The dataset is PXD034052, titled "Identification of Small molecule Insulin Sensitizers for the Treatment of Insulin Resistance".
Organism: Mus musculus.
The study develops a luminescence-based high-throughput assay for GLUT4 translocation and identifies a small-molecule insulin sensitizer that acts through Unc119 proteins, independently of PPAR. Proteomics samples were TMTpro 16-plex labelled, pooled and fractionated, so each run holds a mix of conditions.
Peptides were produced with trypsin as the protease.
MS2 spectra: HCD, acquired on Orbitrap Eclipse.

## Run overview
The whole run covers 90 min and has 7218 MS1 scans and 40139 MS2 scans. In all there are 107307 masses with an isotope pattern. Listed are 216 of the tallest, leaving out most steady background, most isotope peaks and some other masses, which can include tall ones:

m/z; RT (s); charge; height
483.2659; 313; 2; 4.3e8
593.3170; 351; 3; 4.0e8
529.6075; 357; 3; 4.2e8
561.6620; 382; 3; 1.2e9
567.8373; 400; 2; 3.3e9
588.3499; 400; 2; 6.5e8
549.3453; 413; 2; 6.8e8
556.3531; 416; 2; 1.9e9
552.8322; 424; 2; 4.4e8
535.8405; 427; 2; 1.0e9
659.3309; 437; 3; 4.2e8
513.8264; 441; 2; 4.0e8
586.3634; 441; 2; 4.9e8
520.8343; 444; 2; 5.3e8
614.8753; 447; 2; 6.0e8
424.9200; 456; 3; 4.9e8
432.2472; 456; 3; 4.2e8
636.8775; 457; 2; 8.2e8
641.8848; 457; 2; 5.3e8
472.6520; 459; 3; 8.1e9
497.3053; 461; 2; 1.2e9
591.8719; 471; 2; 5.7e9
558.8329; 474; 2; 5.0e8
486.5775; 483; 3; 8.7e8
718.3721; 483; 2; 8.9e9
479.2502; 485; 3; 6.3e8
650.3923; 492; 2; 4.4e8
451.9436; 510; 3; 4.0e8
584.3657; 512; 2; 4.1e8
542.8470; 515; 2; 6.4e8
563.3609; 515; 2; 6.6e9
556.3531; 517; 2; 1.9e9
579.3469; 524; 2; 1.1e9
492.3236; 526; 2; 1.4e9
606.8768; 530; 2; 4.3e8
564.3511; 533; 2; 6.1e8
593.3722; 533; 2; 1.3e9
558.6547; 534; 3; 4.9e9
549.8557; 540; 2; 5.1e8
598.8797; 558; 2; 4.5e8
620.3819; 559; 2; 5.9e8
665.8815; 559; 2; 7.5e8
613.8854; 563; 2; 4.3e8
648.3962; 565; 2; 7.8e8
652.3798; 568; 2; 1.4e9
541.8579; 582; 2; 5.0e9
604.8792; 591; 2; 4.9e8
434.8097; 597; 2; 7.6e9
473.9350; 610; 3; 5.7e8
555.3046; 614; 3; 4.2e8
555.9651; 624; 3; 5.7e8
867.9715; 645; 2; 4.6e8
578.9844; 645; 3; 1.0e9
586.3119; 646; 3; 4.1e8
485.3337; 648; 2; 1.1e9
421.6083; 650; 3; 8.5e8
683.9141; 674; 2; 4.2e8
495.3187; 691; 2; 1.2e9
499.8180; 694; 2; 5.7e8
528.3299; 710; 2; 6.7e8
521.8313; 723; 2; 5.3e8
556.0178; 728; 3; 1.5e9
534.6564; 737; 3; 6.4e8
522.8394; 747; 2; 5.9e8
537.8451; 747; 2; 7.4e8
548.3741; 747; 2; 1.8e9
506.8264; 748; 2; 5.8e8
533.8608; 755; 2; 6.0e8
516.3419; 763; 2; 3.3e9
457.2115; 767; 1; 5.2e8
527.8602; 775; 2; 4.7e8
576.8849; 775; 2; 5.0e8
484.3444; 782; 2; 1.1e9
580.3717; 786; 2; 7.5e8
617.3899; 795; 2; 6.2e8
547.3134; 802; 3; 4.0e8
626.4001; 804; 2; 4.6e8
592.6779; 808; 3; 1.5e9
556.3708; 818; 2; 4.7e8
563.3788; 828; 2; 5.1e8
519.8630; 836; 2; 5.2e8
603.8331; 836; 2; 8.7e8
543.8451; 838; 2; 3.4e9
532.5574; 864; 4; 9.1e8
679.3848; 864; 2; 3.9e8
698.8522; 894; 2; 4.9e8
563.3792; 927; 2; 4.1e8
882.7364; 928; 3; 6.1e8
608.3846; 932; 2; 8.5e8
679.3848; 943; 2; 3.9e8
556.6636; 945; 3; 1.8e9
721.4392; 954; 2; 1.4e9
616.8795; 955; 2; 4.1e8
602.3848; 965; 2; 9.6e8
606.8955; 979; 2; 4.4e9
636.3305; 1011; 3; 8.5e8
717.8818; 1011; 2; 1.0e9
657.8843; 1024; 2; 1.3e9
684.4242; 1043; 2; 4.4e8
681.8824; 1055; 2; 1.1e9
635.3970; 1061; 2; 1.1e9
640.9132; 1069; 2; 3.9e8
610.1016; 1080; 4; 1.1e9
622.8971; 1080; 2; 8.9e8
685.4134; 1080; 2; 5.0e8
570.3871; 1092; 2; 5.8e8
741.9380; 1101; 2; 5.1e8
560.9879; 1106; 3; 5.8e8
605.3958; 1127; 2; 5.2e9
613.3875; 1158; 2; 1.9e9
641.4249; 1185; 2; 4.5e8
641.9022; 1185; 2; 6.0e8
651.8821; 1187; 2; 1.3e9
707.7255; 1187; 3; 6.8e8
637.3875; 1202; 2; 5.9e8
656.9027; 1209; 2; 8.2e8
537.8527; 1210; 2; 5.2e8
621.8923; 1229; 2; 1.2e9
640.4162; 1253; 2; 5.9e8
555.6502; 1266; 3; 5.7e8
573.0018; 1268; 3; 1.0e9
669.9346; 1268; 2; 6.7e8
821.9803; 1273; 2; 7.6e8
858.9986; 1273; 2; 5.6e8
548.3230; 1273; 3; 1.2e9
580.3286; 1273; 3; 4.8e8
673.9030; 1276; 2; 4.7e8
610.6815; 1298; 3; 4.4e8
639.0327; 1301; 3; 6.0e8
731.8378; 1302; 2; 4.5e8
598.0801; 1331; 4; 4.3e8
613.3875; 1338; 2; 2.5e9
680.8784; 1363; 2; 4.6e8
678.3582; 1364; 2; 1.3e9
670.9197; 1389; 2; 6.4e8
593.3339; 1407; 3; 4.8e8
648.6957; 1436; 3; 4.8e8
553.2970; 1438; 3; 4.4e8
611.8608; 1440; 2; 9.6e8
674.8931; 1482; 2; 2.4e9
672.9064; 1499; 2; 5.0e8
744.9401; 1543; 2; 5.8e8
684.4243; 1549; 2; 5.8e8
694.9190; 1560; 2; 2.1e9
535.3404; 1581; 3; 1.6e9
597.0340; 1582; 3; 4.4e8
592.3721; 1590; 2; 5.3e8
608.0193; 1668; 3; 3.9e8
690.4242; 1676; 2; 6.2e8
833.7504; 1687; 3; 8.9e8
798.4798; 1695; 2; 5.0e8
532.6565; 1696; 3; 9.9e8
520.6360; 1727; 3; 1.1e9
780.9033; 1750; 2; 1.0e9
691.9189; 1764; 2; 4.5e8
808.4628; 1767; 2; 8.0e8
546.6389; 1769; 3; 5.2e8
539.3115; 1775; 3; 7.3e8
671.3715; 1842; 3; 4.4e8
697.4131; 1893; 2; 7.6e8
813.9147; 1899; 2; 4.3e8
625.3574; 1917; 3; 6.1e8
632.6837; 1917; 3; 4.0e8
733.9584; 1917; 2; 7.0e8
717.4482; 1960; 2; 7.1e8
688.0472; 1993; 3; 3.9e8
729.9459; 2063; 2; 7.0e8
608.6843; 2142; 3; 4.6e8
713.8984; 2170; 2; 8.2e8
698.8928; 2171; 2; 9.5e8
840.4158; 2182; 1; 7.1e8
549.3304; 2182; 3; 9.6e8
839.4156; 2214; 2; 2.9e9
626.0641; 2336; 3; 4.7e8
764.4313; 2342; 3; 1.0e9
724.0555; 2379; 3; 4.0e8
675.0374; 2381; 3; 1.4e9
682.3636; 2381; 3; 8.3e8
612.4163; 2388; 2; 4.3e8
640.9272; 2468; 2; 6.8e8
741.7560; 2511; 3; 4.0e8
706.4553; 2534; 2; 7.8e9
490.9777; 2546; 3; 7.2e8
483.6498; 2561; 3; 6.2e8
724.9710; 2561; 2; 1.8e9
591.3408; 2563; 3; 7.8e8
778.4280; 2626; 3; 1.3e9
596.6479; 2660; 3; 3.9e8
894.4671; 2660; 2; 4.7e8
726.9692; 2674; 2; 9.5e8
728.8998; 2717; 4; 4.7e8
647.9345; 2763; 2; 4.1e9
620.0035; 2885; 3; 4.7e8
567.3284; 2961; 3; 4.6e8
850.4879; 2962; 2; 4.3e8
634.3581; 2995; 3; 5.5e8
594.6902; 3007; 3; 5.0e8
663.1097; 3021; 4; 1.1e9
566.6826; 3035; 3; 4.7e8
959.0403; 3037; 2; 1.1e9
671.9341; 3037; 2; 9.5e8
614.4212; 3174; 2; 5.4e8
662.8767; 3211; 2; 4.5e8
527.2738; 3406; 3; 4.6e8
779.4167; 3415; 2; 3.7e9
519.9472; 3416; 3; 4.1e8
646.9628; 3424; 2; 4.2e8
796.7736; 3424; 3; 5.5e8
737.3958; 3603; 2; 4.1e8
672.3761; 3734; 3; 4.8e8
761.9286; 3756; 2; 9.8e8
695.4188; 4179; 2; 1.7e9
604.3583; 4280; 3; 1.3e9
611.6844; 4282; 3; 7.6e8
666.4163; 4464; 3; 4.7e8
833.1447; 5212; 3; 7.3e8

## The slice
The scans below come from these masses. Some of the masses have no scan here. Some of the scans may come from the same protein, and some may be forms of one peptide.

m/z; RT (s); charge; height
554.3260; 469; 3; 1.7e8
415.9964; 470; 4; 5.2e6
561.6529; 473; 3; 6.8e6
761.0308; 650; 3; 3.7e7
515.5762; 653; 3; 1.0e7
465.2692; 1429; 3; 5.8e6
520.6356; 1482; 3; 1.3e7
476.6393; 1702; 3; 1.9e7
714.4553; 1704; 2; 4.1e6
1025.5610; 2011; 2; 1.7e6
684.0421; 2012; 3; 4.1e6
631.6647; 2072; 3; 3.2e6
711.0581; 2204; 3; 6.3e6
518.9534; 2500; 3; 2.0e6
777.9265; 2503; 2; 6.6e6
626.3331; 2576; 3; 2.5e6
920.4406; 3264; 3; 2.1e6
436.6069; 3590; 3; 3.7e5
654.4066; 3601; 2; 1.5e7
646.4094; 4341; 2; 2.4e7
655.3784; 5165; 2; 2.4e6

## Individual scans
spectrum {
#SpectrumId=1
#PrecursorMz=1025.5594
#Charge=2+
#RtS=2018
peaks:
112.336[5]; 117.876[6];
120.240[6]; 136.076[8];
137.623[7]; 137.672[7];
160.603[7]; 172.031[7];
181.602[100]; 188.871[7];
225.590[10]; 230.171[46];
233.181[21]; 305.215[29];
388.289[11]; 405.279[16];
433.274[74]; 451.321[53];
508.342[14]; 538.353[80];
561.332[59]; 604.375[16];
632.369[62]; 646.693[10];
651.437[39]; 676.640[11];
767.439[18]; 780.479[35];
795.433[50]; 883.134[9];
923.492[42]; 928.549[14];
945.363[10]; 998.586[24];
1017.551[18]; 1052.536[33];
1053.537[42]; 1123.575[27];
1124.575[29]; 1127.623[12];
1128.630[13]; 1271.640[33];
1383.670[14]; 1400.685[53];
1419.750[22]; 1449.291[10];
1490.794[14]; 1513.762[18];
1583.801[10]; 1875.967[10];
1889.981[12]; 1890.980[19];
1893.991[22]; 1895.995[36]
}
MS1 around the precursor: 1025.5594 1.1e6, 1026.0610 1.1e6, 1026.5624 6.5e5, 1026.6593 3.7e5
What it could be:
1. [TMTpro]-QQAYQEAFEISK[TMTpro]	0.99
Source protein: 14-3-3 protein zeta/delta (Ywhaz, P63101) (or a close relative)
Ions assigned:
- y1, 451.321
- y2, 538.353
- y3, 651.437
- y4, 780.479
- y6, 998.586
- y7, 1127.623
- b1, 433.274
- b2, 561.332
- b3, 632.369
- b4, 795.433
- b5, 923.492
- b6, 1052.536
- b7, 1123.575
- a1, 405.279
- a3, 604.375
- a4, 767.439
- Imm-Y, 136.076
- tag ion, 305.215
- b6 iso1, 1053.537
- b7 iso1, 1124.575
- y7 iso1, 1128.630

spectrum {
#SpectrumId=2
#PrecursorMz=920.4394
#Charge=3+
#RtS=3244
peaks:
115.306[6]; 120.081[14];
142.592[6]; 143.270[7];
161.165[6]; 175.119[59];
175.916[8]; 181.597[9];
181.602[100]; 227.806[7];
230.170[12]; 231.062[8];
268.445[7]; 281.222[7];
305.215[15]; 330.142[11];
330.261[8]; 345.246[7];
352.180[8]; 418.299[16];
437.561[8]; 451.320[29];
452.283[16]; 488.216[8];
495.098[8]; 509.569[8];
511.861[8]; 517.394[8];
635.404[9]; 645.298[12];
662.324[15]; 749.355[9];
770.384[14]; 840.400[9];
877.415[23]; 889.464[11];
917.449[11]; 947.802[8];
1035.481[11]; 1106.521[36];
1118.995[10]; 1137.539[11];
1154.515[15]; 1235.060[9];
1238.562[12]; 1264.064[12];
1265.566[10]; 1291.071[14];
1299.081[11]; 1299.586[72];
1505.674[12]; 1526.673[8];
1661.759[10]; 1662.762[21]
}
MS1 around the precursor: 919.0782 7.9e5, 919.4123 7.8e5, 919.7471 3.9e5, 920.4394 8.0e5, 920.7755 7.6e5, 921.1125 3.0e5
What it could be:
1. [TMTpro]-FASC[Carbamidomethyl]FYGPFRDAAQSSPAFGDR via the M+1 peak	0.90
Source protein: Delta-aminolevulinic acid dehydratase (Alad, P10518)
Ions assigned:
- y1, 175.119
- y6, 662.324
- y7, 749.355
- y10, 1035.481
- y11, 1106.521
- b1, 452.283
- b4, 770.384
- b5, 917.449
- b7, 1137.539
- y3-NH3, 330.142
- y6-NH3, 645.298
- y16-NH3, 1661.759
- int PAFGD, 488.216
- Imm-F, 120.081
- tag ion, 305.215
- y16-NH3 iso1, 1662.762

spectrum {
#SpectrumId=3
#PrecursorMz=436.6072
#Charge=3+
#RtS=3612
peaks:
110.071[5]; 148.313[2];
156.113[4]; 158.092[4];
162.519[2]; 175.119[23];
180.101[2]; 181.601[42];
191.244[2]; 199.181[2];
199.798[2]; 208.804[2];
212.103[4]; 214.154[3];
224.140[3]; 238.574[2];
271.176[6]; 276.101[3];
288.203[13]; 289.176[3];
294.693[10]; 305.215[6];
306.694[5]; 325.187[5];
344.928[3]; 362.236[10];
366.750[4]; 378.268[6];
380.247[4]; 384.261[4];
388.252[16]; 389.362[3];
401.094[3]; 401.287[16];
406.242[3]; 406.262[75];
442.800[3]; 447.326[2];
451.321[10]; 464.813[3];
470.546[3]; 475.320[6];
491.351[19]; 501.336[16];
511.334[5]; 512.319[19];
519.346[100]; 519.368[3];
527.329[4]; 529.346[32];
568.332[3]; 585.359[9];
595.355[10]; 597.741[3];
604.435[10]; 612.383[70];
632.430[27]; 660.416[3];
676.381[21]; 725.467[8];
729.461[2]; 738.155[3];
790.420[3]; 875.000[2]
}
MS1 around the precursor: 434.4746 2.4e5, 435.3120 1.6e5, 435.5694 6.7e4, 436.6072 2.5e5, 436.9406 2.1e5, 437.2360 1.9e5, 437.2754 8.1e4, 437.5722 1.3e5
What it could be:
1. [TMTpro]-TLIM[Oxidation]QLLR	0.99
Source protein: 14-3-3 protein zeta/delta (Ywhaz, P63101) (or a close relative)
Ions assigned:
- y1, 175.119
- y2, 288.203
- y3, 401.287
- y4, 529.346
- y5, 676.381
- b1, 406.262
- b2, 519.346
- b3, 632.430
- y1-NH3, 158.092
- y2-NH3, 271.176
- y3-NH3, 384.261
- y4-H2O, 511.334
- y4-NH3, 512.319
- y5-CH4SO, 612.383
- y6-CH4SO, 725.467
- b2-H2O, 501.336
- a1, 378.268
- a2, 491.351
- a3, 604.435
- int M[Oxidation]Q, 276.101
- tag ion, 305.215

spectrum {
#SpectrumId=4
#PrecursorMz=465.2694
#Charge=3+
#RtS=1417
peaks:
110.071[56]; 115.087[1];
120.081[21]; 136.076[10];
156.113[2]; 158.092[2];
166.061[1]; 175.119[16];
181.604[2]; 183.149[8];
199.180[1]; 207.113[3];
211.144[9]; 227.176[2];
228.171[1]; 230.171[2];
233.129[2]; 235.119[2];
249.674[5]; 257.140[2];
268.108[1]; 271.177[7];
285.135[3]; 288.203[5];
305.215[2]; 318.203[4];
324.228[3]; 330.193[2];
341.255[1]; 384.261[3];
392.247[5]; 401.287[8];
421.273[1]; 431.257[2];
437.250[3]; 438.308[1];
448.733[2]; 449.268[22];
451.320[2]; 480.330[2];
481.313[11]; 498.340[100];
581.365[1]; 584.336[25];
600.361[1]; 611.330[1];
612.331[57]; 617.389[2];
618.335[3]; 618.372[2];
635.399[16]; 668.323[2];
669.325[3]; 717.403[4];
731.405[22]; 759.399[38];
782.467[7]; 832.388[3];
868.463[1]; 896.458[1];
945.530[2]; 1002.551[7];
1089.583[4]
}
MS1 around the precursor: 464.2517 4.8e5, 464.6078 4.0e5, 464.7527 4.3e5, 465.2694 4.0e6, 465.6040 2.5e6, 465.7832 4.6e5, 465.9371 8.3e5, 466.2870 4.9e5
What it could be:
1. [TMTpro]-SGYFHPLLR	0.99
Source protein: Delta-aminolevulinic acid dehydratase (Alad, P10518)
Ions assigned:
- y1, 175.119
- y2, 288.203
- y3, 401.287
- y4, 498.340
- y4^2, 249.674
- y5, 635.399
- y5^2, 318.203
- y6, 782.467
- y7, 945.530
- y8, 1002.551
- b1, 392.247
- b2, 449.268
- b3, 612.331
- b4, 759.399
- b5, 896.458
- b5^2, 448.733
- y1-NH3, 158.092
- y2-NH3, 271.177
- y3-NH3, 384.261
- y4-H2O, 480.330
- y4-NH3, 481.313
- y5-NH3, 618.372
- b2-H2O, 431.257
- a2, 421.273
- a3, 584.336
- a4, 731.405
- a5, 868.463
- int PL-CO, 183.149
- int LL-CO, 199.180
- int PL, 211.144
- int LL, 227.176
- int HP, 235.119
- int FH-CO, 257.140
- int FH, 285.135
- int PLL, 324.228
- Imm-H, 110.071
- Imm-F, 120.081
- Imm-Y, 136.076
- tag ion, 305.215

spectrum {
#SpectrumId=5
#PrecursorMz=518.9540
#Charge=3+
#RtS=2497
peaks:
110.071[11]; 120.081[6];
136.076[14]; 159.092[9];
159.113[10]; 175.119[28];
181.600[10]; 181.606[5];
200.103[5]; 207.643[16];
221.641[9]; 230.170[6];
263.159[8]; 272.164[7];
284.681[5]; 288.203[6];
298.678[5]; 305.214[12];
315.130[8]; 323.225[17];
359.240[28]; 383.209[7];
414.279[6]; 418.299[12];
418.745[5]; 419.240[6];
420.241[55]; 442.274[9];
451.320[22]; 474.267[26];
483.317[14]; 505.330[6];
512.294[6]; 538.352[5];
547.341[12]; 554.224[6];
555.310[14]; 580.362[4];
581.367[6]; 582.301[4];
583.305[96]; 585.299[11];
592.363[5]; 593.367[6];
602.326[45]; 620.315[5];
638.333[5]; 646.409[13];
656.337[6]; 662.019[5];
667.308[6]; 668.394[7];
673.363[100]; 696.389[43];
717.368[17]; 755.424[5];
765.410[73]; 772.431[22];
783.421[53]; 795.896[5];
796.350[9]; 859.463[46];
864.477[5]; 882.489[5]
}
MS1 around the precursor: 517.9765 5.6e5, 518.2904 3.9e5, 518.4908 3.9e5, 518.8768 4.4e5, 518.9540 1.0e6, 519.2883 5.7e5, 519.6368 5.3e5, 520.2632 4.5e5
What it could be:
1. [TMTpro]-DYLSVAQDALR	0.99
Source protein: Protein WWC2 (Wwc2, Q6NXJ0)
Ions assigned:
- y1, 175.119
- y2, 288.203
- y3, 359.240
- y4, 474.267
- y5, 602.326
- y6, 673.363
- y7, 772.431
- y8, 859.463
- b1, 420.241
- b2, 583.305
- b3, 696.389
- b4, 783.421
- b5, 882.489
- y5-NH3, 585.299
- y6-NH3, 656.337
- b4-H2O, 765.410
- b5-H2O, 864.477
- a2, 555.310
- a3, 668.394
- a4, 755.424
- int AQ, 200.103
- int AQD, 315.130
- Imm-Y, 136.076
- tag ion, 305.214

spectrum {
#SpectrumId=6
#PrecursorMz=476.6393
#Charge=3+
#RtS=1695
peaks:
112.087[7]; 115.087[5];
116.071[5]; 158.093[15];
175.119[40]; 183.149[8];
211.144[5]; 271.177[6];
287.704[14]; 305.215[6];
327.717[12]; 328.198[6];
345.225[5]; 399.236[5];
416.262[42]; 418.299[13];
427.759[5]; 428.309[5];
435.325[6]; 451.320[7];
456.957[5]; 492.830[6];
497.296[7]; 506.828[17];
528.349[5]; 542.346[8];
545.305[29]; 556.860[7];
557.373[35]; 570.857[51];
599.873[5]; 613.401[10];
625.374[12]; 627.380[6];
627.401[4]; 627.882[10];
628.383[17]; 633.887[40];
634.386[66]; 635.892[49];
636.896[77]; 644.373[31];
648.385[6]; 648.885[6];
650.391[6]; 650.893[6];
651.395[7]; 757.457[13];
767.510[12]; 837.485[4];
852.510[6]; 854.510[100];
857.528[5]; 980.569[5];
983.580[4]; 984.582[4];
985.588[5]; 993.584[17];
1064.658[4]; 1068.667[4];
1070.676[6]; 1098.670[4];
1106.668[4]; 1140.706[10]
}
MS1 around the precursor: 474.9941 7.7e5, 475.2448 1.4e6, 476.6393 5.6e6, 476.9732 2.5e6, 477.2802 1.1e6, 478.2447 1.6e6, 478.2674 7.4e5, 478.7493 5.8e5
What it could be:
1. [TMTpro]-LRPLVEAGLR	0.99
Source protein: Delta-aminolevulinic acid dehydratase (Alad, P10518)
Ions assigned:
- y1, 175.119
- y3, 345.225
- y4, 416.262
- y5, 545.305
- y6, 644.373
- y7, 757.457
- y8, 854.510
- y8^2, 427.759
- b1, 418.299
- b2^2, 287.704
- b6^2, 506.828
- b7^2, 542.346
- b8, 1140.706
- b8^2, 570.857
- b9^2, 627.401
- y1-NH3, 158.093
- y2-NH3, 271.177
- y3-NH3, 328.198
- y4-NH3, 399.236
- y8-NH3, 837.485
- y9-NH3, 993.584
- y9-NH3^2, 497.296
- b2-NH3, 557.373
- b3-NH3^2, 327.717
- b4-NH3, 767.510
- int PL-CO, 183.149
- int PL, 211.144
- Imm-R-NH3, 112.087
- tag ion, 305.215

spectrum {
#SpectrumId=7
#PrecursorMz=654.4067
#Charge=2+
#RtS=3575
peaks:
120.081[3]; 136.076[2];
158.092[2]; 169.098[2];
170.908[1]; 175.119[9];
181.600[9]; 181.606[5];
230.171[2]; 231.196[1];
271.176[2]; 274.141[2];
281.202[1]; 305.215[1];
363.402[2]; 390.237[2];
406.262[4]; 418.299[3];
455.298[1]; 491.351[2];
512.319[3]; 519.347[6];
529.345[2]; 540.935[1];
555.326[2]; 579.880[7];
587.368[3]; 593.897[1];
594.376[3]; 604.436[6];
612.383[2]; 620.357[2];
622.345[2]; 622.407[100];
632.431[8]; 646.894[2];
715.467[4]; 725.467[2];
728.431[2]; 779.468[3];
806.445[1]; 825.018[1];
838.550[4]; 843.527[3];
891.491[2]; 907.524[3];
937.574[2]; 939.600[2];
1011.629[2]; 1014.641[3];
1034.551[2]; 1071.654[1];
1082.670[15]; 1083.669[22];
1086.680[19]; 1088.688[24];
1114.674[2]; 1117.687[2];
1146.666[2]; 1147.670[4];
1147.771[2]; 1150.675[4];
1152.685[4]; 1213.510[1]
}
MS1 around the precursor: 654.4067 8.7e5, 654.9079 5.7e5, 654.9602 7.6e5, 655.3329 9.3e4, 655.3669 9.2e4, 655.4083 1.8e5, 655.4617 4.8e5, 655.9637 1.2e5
Same neutral mass as scan 3, in a different charge state. Shared peaks include that scan's b1, b2, b3, y1 and y4.
What it could be:
1. [TMTpro]-TLIM[Oxidation]QLLR	0.85
2. another sequence or form	0.15
Source protein: 14-3-3 protein zeta/delta (Ywhaz, P63101) (or a close relative)
Ions assigned:
- y1, 175.119
- y4, 529.345
- b1, 406.262
- b2, 519.347
- b3, 632.431
- b4, 779.468
- b5, 907.524
- y1-NH3, 158.092
- y2-NH3, 271.176
- y4-NH3, 512.319
- y5-CH4SO, 612.383
- y6-CH4SO, 725.467
- y7-CH4SO, 838.550
- b4-CH4SO, 715.467
- b5-CH4SO, 843.527
- a2, 491.351
- a3, 604.436
- precursor-CH4SO^2, 622.407
- tag ion, 305.215

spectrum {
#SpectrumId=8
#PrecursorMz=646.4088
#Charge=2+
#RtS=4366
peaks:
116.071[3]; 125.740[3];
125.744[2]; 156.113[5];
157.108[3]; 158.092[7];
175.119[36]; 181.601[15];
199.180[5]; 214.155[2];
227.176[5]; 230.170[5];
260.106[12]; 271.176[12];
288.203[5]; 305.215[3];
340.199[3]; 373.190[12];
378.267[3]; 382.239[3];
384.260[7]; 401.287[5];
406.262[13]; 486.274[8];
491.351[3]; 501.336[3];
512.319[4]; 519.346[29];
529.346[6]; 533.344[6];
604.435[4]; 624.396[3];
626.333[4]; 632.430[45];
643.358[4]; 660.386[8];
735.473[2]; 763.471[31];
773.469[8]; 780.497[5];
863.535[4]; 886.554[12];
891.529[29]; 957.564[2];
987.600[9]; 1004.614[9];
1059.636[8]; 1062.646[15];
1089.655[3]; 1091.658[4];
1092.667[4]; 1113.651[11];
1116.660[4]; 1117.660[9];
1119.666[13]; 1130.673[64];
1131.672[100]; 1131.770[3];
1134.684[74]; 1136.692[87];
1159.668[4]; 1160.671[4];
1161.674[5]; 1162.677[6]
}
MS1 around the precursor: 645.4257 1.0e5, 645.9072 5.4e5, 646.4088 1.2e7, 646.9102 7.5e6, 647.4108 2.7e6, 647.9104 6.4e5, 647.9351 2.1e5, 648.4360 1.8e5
Relative to scan 7, this peptide measures about 16.00 Da lighter. The peaks in common include scan 7's b1, b2, b3, y1 and y4. Moved by the same mass: that scan's b4 to 763.471, b5 to 891.529.
What it could be:
1. [TMTpro]-TLIMQLLR	0.99
Source protein: 14-3-3 protein zeta/delta (Ywhaz, P63101) (or a close relative)
Ions assigned:
- y1, 175.119
- y2, 288.203
- y3, 401.287
- y4, 529.346
- y5, 660.386
- y6, 773.469
- y7, 886.554
- b1, 406.262
- b2, 519.346
- b3, 632.430
- b4, 763.471
- b5, 891.529
- b6, 1004.614
- y1-H2O, 157.108
- y1-NH3, 158.092
- y2-NH3, 271.176
- y3-NH3, 384.260
- y4-NH3, 512.319
- y5-NH3, 643.358
- b2-H2O, 501.336
- a1, 378.267
- a2, 491.351
- a3, 604.435
- a4, 735.473
- a5, 863.535
- int IMQ, 373.190
- int LIMQ, 486.274
- tag ion, 305.215

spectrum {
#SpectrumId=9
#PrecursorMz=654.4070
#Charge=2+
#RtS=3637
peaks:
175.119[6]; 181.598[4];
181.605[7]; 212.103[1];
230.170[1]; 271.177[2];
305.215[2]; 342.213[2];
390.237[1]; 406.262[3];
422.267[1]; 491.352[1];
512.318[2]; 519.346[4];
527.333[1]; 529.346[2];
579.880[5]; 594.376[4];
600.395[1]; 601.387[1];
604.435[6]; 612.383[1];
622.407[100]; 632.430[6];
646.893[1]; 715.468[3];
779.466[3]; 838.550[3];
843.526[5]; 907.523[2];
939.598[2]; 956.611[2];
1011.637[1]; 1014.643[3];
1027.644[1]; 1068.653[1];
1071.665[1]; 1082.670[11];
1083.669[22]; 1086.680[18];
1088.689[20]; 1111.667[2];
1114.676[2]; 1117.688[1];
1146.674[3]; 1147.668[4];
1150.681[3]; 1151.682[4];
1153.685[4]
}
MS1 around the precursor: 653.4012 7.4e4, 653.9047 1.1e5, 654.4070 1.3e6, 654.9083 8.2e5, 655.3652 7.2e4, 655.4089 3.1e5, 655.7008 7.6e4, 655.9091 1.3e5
Same neutral mass as scan 3, at another charge and at about the same time. Shared peaks include that scan's b1, b2, b3, y1 and y4.
What it could be:
1. [TMTpro]-TLIM[Oxidation]QLLR	0.90
Source protein: 14-3-3 protein zeta/delta (Ywhaz, P63101) (or a close relative)
Ions assigned:
- y1, 175.119
- y4, 529.346
- b1, 406.262
- b2, 519.346
- b3, 632.430
- b4, 779.466
- b5, 907.523
- y2-NH3, 271.177
- y4-NH3, 512.318
- y5-CH4SO, 612.383
- y7-CH4SO, 838.550
- b4-CH4SO, 715.468
- b5-CH4SO, 843.526
- b6-CH4SO, 956.611
- a2, 491.352
- a3, 604.435
- precursor-CH4SO^2, 622.407
- tag ion, 305.215

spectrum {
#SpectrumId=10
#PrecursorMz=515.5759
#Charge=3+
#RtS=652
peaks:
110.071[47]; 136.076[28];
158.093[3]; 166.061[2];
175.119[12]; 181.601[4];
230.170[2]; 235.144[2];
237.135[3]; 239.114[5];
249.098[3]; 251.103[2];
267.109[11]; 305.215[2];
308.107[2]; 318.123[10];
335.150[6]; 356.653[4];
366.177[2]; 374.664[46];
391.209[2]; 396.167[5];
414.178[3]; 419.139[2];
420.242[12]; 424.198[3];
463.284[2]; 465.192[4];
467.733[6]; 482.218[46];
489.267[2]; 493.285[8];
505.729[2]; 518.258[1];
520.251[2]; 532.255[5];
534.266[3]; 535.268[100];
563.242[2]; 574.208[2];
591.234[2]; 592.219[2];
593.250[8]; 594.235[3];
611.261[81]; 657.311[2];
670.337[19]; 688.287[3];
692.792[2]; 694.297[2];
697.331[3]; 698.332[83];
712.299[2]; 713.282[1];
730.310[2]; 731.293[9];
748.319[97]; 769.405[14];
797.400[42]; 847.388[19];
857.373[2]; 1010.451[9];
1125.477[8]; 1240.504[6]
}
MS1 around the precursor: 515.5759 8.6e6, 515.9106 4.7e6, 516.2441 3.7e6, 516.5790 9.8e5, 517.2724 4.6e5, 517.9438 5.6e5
What it could be:
1. [TMTpro]-DDYVHEFC[Carbamidomethyl]R	0.99
Source protein: NEDD8-activating enzyme E1 regulatory subunit (Nae1, Q8VBW6)
Ions assigned:
- y1, 175.119
- y2, 335.150
- y3, 482.218
- y4, 611.261
- y5, 748.319
- y5^2, 374.664
- y6, 847.388
- y6^2, 424.198
- y7, 1010.451
- y7^2, 505.729
- y8, 1125.477
- y8^2, 563.242
- b1, 420.242
- b2, 535.268
- b3, 698.332
- b4, 797.400
- b5^2, 467.733
- b6^2, 532.255
- y1-NH3, 158.093
- y2-NH3, 318.123
- y3-NH3, 465.192
- y4-H2O, 593.250
- y4-NH3, 594.235
- y5-H2O, 730.310
- y5-NH3, 731.293
- a3, 670.337
- a4, 769.405
- int VH, 237.135
- int HE-CO, 239.114
- int HE-H2O, 249.098
- int HE, 267.109
- int FC[Carbamidomethyl], 308.107
- int VHE, 366.177
- int HEF-H2O, 396.167
- int HEF, 414.178
- int HEFC[Carbamidomethyl], 574.208
- Imm-H, 110.071
- Imm-Y, 136.076
- tag ion, 305.215

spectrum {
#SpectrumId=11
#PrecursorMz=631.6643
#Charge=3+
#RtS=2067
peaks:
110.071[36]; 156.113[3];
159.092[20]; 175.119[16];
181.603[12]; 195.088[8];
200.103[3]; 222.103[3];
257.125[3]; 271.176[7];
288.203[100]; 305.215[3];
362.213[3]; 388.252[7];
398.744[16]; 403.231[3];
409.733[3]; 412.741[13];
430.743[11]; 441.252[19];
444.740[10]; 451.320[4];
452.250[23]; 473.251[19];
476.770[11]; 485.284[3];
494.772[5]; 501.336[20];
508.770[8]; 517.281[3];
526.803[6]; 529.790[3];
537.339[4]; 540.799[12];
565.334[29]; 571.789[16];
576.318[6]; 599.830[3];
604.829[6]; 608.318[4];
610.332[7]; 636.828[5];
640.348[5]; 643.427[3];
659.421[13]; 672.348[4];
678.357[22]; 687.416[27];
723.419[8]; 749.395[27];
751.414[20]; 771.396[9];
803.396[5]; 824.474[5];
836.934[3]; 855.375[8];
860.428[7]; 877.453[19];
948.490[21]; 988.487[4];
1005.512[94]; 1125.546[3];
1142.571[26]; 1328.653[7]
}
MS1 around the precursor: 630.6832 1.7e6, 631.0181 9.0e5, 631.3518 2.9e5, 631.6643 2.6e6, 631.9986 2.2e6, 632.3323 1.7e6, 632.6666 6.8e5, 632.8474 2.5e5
What it could be:
1. [TMTpro]-M[Oxidation]LWHGAQAGAFDLR	0.99
Source protein: Delta-aminolevulinic acid dehydratase (Alad, P10518)
Ions assigned:
- y1, 175.119
- y2, 288.203
- y3, 403.231
- y6, 678.357
- y7, 749.395
- y8, 877.453
- y9, 948.490
- y10, 1005.512
- y11, 1142.571
- y11^2, 571.789
- y12, 1328.653
- b1, 452.250
- b2, 565.334
- b3, 751.414
- b4^2, 444.740
- b5^2, 473.251
- b6^2, 508.770
- b8^2, 608.318
- b9^2, 636.828
- b10^2, 672.348
- b12^2, 803.396
- y2-NH3, 271.176
- y8-NH3, 860.428
- y10-NH3, 988.487
- y11-NH3, 1125.546
- b2-CH4SO, 501.336
- b3-CH4SO, 687.416
- b4-CH4SO, 824.474
- a2, 537.339
- a3, 723.419
- precursor-CH4SO^3, 610.332
- int HG, 195.088
- int AQ, 200.103
- int GAQ, 257.125
- Imm-H, 110.071
- Imm-W, 159.092
- tag ion, 305.215

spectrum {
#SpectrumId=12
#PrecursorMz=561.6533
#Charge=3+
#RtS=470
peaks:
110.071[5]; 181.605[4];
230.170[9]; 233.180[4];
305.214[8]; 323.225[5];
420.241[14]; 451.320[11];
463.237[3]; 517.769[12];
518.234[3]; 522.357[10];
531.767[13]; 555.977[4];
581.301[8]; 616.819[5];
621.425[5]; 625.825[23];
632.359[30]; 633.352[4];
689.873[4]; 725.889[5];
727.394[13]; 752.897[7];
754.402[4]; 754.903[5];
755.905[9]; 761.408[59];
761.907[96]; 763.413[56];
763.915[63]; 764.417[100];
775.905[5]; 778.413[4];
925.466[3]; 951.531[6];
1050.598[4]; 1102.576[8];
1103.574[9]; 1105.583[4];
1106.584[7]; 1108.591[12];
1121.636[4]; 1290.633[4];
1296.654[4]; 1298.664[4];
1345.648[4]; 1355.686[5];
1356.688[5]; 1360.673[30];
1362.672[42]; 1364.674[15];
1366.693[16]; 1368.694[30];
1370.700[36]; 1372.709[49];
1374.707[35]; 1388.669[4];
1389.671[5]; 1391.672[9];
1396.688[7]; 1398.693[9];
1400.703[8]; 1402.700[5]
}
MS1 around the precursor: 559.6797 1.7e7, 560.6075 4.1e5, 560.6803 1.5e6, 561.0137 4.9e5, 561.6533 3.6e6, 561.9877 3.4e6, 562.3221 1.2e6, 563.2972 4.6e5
What it could be: unassigned

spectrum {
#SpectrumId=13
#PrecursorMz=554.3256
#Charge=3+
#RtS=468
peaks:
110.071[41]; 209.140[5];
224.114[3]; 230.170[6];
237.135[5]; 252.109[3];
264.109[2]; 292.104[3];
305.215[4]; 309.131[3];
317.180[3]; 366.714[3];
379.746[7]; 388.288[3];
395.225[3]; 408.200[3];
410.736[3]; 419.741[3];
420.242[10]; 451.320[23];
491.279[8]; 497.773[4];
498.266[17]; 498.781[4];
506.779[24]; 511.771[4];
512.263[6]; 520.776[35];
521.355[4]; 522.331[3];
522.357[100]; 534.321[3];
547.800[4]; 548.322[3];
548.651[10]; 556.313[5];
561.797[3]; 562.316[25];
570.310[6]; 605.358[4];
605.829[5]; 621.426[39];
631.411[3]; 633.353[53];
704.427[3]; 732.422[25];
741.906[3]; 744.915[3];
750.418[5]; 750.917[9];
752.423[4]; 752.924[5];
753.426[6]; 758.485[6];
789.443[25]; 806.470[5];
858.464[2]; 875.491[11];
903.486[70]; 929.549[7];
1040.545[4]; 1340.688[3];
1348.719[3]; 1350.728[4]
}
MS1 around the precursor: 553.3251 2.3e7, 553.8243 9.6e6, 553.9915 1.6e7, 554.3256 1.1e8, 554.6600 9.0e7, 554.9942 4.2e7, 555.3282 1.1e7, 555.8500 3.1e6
What it could be:
1. [TMTpro]-DAAAVGNHVAK[TMTpro]	0.99
Source protein: NEDD8-activating enzyme E1 regulatory subunit (Nae1, Q8VBW6)
Ions assigned:
- y1, 451.320
- y2, 522.357
- y3, 621.426
- y4, 758.485
- y4^2, 379.746
- y6, 929.549
- b1, 420.242
- b2, 491.279
- b3, 562.316
- b4, 633.353
- b5, 732.422
- b6, 789.443
- b7, 903.486
- b8, 1040.545
- b8^2, 520.776
- b9^2, 570.310
- b10^2, 605.829
- b8-H2O^2, 511.771
- b8-NH3^2, 512.263
- b9-NH3^2, 561.797
- a3, 534.321
- a4, 605.358
- a5, 704.427
- a7, 875.491
- precursor-H2O^3, 548.322
- precursor-NH3^3, 548.651
- int HV-CO, 209.140
- int NH-CO, 224.114
- int HV, 237.135
- int NH, 252.109
- int GNH, 309.131
- int VGNH, 408.200
- Imm-H, 110.071
- tag ion, 305.215

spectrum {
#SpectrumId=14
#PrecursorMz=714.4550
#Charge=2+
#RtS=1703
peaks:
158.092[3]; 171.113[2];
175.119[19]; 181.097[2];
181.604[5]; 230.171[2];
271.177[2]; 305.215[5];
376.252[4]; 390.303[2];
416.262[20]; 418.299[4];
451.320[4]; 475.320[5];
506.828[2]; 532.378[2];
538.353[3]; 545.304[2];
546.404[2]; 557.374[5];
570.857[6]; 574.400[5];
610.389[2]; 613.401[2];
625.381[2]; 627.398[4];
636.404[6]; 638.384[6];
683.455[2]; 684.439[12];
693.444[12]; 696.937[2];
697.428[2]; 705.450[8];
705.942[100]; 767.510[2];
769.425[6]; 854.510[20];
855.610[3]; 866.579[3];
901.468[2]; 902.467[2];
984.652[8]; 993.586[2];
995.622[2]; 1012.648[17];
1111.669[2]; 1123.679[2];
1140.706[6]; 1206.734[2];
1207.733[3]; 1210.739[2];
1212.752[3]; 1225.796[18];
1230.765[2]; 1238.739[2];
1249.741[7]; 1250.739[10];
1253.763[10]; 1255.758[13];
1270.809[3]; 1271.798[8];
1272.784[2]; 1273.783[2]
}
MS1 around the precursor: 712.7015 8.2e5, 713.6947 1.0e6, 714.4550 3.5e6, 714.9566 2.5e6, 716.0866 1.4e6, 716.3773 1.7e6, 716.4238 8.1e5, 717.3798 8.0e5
Same neutral mass as scan 6, in a different charge state and at about the same time. The peaks in common include that scan's b6^2, b8, b8^2, b9^2, y1, y4, y5 and y8.
What it could be:
1. [TMTpro]-LRPLVEAGLR	0.99
Source protein: Delta-aminolevulinic acid dehydratase (Alad, P10518)
Ions assigned:
- y1, 175.119
- y4, 416.262
- y5, 545.304
- y8, 854.510
- b1, 418.299
- b2, 574.400
- b6, 1012.648
- b6^2, 506.828
- b8, 1140.706
- b8^2, 570.857
- b9^2, 627.398
- y1-NH3, 158.092
- y2-NH3, 271.177
- y9-NH3, 993.586
- b2-NH3, 557.374
- b4-NH3, 767.510
- b5-NH3, 866.579
- b6-NH3, 995.622
- b8-NH3, 1123.679
- a1, 390.303
- a2, 546.404
- a6, 984.652
- precursor-H2O^2, 705.450
- precursor-NH3^2, 705.942
- int GL, 171.113
- tag ion, 305.215

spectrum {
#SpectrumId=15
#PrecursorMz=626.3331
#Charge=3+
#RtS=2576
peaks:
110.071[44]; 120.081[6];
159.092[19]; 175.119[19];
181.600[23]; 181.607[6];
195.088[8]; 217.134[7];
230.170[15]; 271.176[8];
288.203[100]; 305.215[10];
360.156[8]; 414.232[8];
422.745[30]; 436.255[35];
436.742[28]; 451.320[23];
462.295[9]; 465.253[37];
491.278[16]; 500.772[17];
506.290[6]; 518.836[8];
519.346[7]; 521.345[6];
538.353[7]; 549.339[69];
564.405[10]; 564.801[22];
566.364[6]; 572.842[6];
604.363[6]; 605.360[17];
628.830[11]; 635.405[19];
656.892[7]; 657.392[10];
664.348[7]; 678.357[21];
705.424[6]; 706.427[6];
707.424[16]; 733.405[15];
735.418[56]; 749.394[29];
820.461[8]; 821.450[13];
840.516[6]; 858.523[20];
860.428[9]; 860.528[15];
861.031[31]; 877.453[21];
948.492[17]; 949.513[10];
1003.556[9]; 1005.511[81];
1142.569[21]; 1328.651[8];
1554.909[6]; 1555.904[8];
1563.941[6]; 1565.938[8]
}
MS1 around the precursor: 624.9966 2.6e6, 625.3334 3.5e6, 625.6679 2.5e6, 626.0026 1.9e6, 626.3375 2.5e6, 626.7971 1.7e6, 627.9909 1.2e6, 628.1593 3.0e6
Compared with scan 11, the neutral mass is about 15.99 Da lighter. The peaks in common include scan 11's y2, y6, y7, y8, y9, y10, y11 and y12. Shifted by that mass, divided by the ion's charge: scan 11's b1 to 436.255, b2 to 549.339, b3 to 735.418, b4^2 to 436.742, b5^2 to 465.253.
What it could be:
1. [TMTpro]-MLWHGAQAGAFDLR	0.99
Source protein: Delta-aminolevulinic acid dehydratase (Alad, P10518)
Ions assigned:
- y1, 175.119
- y2, 288.203
- y6, 678.357
- y7, 749.394
- y8, 877.453
- y9, 948.492
- y10, 1005.511
- y11, 1142.569
- y12, 1328.651
- b1, 436.255
- b2, 549.339
- b3, 735.418
- b4^2, 436.742
- b5^2, 465.253
- b6^2, 500.772
- b7^2, 564.801
- b9^2, 628.830
- b10^2, 664.348
- y2-NH3, 271.176
- y8-NH3, 860.428
- a2, 521.345
- a3, 707.424
- int HG, 195.088
- Imm-H, 110.071
- Imm-F, 120.081
- Imm-W, 159.092
- tag ion, 305.215

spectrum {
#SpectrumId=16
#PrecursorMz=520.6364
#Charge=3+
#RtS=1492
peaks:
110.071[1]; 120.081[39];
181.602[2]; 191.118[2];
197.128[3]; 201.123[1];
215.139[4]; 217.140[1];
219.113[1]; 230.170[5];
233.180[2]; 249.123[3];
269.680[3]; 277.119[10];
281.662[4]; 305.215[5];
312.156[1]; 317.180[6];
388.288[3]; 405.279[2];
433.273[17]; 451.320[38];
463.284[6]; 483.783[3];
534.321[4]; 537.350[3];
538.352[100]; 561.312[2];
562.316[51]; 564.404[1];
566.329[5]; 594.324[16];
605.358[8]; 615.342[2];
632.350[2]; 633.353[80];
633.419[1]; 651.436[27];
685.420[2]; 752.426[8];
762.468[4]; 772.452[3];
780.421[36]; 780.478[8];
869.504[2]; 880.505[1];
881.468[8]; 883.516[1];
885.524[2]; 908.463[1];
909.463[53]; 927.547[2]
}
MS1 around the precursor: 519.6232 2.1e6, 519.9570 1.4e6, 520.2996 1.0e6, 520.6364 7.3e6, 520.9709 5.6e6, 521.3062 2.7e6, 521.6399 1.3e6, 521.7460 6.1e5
Compared with scan 1, this peptide measures about 490.22 Da lighter. Recurring here: scan 1's b1, y1, y2, y3 and y4. Shifted by that mass: that scan's b6 to 562.316 (b2 here), b7 to 633.353 (b3 here).
What it could be:
1. [TMTpro]-QEAFEISK[TMTpro]	0.99
Source protein: 14-3-3 protein zeta/delta (Ywhaz, P63101) (or a close relative)
Ions assigned:
- y1, 451.320
- y2, 538.352
- y2^2, 269.680
- y3, 651.436
- y4, 780.478
- y5, 927.547
- b1, 433.273
- b2, 562.316
- b3, 633.353
- b4, 780.421
- b5, 909.463
- y3-H2O, 633.419
- y4-H2O, 762.468
- b3-H2O, 615.342
- a1, 405.279
- a2, 534.321
- a3, 605.358
- a4, 752.426
- a5, 881.468
- int AF-CO, 191.118
- int IS, 201.123
- int AF, 219.113
- int FE-CO, 249.123
- int FE, 277.119
- Imm-F, 120.081
- tag ion, 305.215

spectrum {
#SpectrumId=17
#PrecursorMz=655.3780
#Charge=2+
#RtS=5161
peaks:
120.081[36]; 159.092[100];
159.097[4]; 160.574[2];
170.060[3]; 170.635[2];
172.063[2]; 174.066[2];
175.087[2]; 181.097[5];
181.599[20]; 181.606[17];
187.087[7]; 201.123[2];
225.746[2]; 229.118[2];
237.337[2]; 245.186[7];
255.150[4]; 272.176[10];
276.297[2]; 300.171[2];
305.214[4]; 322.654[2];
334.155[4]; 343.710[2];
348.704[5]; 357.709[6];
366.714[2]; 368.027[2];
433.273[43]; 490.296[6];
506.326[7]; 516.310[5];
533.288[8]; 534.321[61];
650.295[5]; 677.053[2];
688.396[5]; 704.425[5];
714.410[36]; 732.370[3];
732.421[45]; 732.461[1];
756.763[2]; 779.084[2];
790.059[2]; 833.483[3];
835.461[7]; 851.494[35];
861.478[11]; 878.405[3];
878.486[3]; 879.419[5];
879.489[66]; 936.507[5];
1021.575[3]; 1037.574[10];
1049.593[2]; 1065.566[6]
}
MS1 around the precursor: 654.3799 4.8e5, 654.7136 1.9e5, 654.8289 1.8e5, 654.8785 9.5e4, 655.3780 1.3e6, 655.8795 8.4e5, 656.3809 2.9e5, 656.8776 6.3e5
What it could be:
1. [TMTpro]-QTPTFWIL	0.95
Source protein: NEDD8-activating enzyme E1 regulatory subunit (Nae1, Q8VBW6)
Ions assigned:
- y2, 245.186
- b1, 433.273
- b2, 534.321
- b4, 732.421
- b5, 879.489
- b6, 1065.566
- b2-H2O, 516.310
- b4-H2O, 714.410
- b5-H2O, 861.478
- a2, 506.326
- a4, 704.425
- a5, 851.494
- a6, 1037.574
- int WI-CO, 272.176
- int WI, 300.171
- int FW, 334.155
- Imm-F, 120.081
- Imm-W, 159.092
- tag ion, 305.214

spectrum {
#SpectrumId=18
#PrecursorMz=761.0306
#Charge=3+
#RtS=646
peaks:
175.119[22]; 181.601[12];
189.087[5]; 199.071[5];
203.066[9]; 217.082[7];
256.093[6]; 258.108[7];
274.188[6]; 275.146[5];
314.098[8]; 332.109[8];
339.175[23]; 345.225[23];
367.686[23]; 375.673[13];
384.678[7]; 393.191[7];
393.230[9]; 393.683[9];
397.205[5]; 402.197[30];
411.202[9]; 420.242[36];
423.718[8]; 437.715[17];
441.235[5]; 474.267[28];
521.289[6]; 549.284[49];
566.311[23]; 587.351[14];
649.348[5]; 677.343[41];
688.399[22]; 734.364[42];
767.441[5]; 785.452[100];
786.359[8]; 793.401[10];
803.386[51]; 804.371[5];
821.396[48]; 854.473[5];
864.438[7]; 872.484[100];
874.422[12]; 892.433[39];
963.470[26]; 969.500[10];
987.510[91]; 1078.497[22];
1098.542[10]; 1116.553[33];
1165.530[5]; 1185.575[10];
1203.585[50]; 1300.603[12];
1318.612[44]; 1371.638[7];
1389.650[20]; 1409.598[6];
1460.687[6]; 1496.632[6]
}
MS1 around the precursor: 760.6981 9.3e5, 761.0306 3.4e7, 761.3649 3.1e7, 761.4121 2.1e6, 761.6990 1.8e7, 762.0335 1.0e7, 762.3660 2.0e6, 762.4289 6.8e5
What it could be:
1. [TMTpro]-DEQGSAADSEDSPTIEAVR	0.99
Source protein: Delta-aminolevulinic acid dehydratase (Alad, P10518)
Ions assigned:
- y1, 175.119
- y2, 274.188
- y3, 345.225
- y4, 474.267
- y5, 587.351
- y6, 688.399
- y7, 785.452
- y7^2, 393.230
- y8, 872.484
- y9, 987.510
- y10, 1116.553
- y11, 1203.585
- y12, 1318.612
- y13, 1389.650
- y14, 1460.687
- b1, 420.242
- b2, 549.284
- b3, 677.343
- b4, 734.364
- b5, 821.396
- b6, 892.433
- b7, 963.470
- b8, 1078.497
- b9, 1165.530
- b11, 1409.598
- b12, 1496.632
- y7-H2O, 767.441
- y8-H2O, 854.473
- y9-H2O, 969.500
- y10-H2O, 1098.542
- y11-H2O, 1185.575
- y12-H2O, 1300.603
- y13-H2O, 1371.638
- b5-H2O, 803.386
- b5-NH3, 804.371
- b6-H2O, 874.422
- a2, 521.289
- a3, 649.348
- a5, 793.401
- a6, 864.438
- int SE-CO, 189.087
- int SE-H2O, 199.071
- int DS, 203.066
- int SE, 217.082
- int EQ, 258.108
- int DSE-H2O, 314.098
- int DSE, 332.109
- int PTIE, 441.235

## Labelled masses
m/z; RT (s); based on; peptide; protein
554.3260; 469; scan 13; [TMTpro]-DAAAVGNHVAK[TMTpro]; Nae1
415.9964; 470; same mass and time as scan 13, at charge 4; [TMTpro]-DAAAVGNHVAK[TMTpro]; Nae1
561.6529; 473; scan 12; unknown; -
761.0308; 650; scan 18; [TMTpro]-DEQGSAADSEDSPTIEAVR; Alad
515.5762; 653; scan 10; [TMTpro]-DDYVHEFC[Carbamidomethyl]R; Nae1
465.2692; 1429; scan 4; [TMTpro]-SGYFHPLLR; Alad
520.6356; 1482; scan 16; [TMTpro]-QEAFEISK[TMTpro]; Ywhaz (or a close relative)
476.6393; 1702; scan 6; [TMTpro]-LRPLVEAGLR; Alad
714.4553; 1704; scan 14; [TMTpro]-LRPLVEAGLR; Alad
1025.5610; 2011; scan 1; [TMTpro]-QQAYQEAFEISK[TMTpro]; Ywhaz (or a close relative)
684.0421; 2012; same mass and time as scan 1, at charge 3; [TMTpro]-QQAYQEAFEISK[TMTpro]; Ywhaz (or a close relative)
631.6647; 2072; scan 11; [TMTpro]-M[Oxidation]LWHGAQAGAFDLR; Alad
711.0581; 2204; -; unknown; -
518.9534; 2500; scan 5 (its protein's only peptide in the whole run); [TMTpro]-DYLSVAQDALR; Wwc2 (rests on one peptide)
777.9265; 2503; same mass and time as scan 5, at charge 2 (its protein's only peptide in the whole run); [TMTpro]-DYLSVAQDALR; Wwc2 (rests on one peptide)
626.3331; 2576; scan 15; [TMTpro]-MLWHGAQAGAFDLR; Alad
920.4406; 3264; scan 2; [TMTpro]-FASC[Carbamidomethyl]FYGPFRDAAQSSPAFGDR via the M+1 peak; Alad
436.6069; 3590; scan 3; [TMTpro]-TLIM[Oxidation]QLLR; Ywhaz (or a close relative)
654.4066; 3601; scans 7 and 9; [TMTpro]-TLIM[Oxidation]QLLR; Ywhaz (or a close relative)
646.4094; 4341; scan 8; [TMTpro]-TLIMQLLR; Ywhaz (or a close relative)
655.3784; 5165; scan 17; [TMTpro]-QTPTFWIL; Nae1

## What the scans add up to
- Scans 1, 3, 7, 8, 9 and 16: 3 peptides of 14-3-3 protein zeta/delta (Ywhaz, P63101). These scans cover residues 146-157 and 215-222 of its 245 residues. Each could also come from a close relative.
- Scans 2, 4, 6, 11, 14, 15 and 18: 5 peptides of Delta-aminolevulinic acid dehydratase (Alad, P10518). These scans cover residues 9-17, 65-74, 88-106, 200-221 and 284-297 of its 330 residues.
- Scans 10, 13 and 17: 3 peptides of NEDD8-activating enzyme E1 regulatory subunit (Nae1, Q8VBW6). These scans cover residues 300-307, 353-363 and 476-484 of its 534 residues.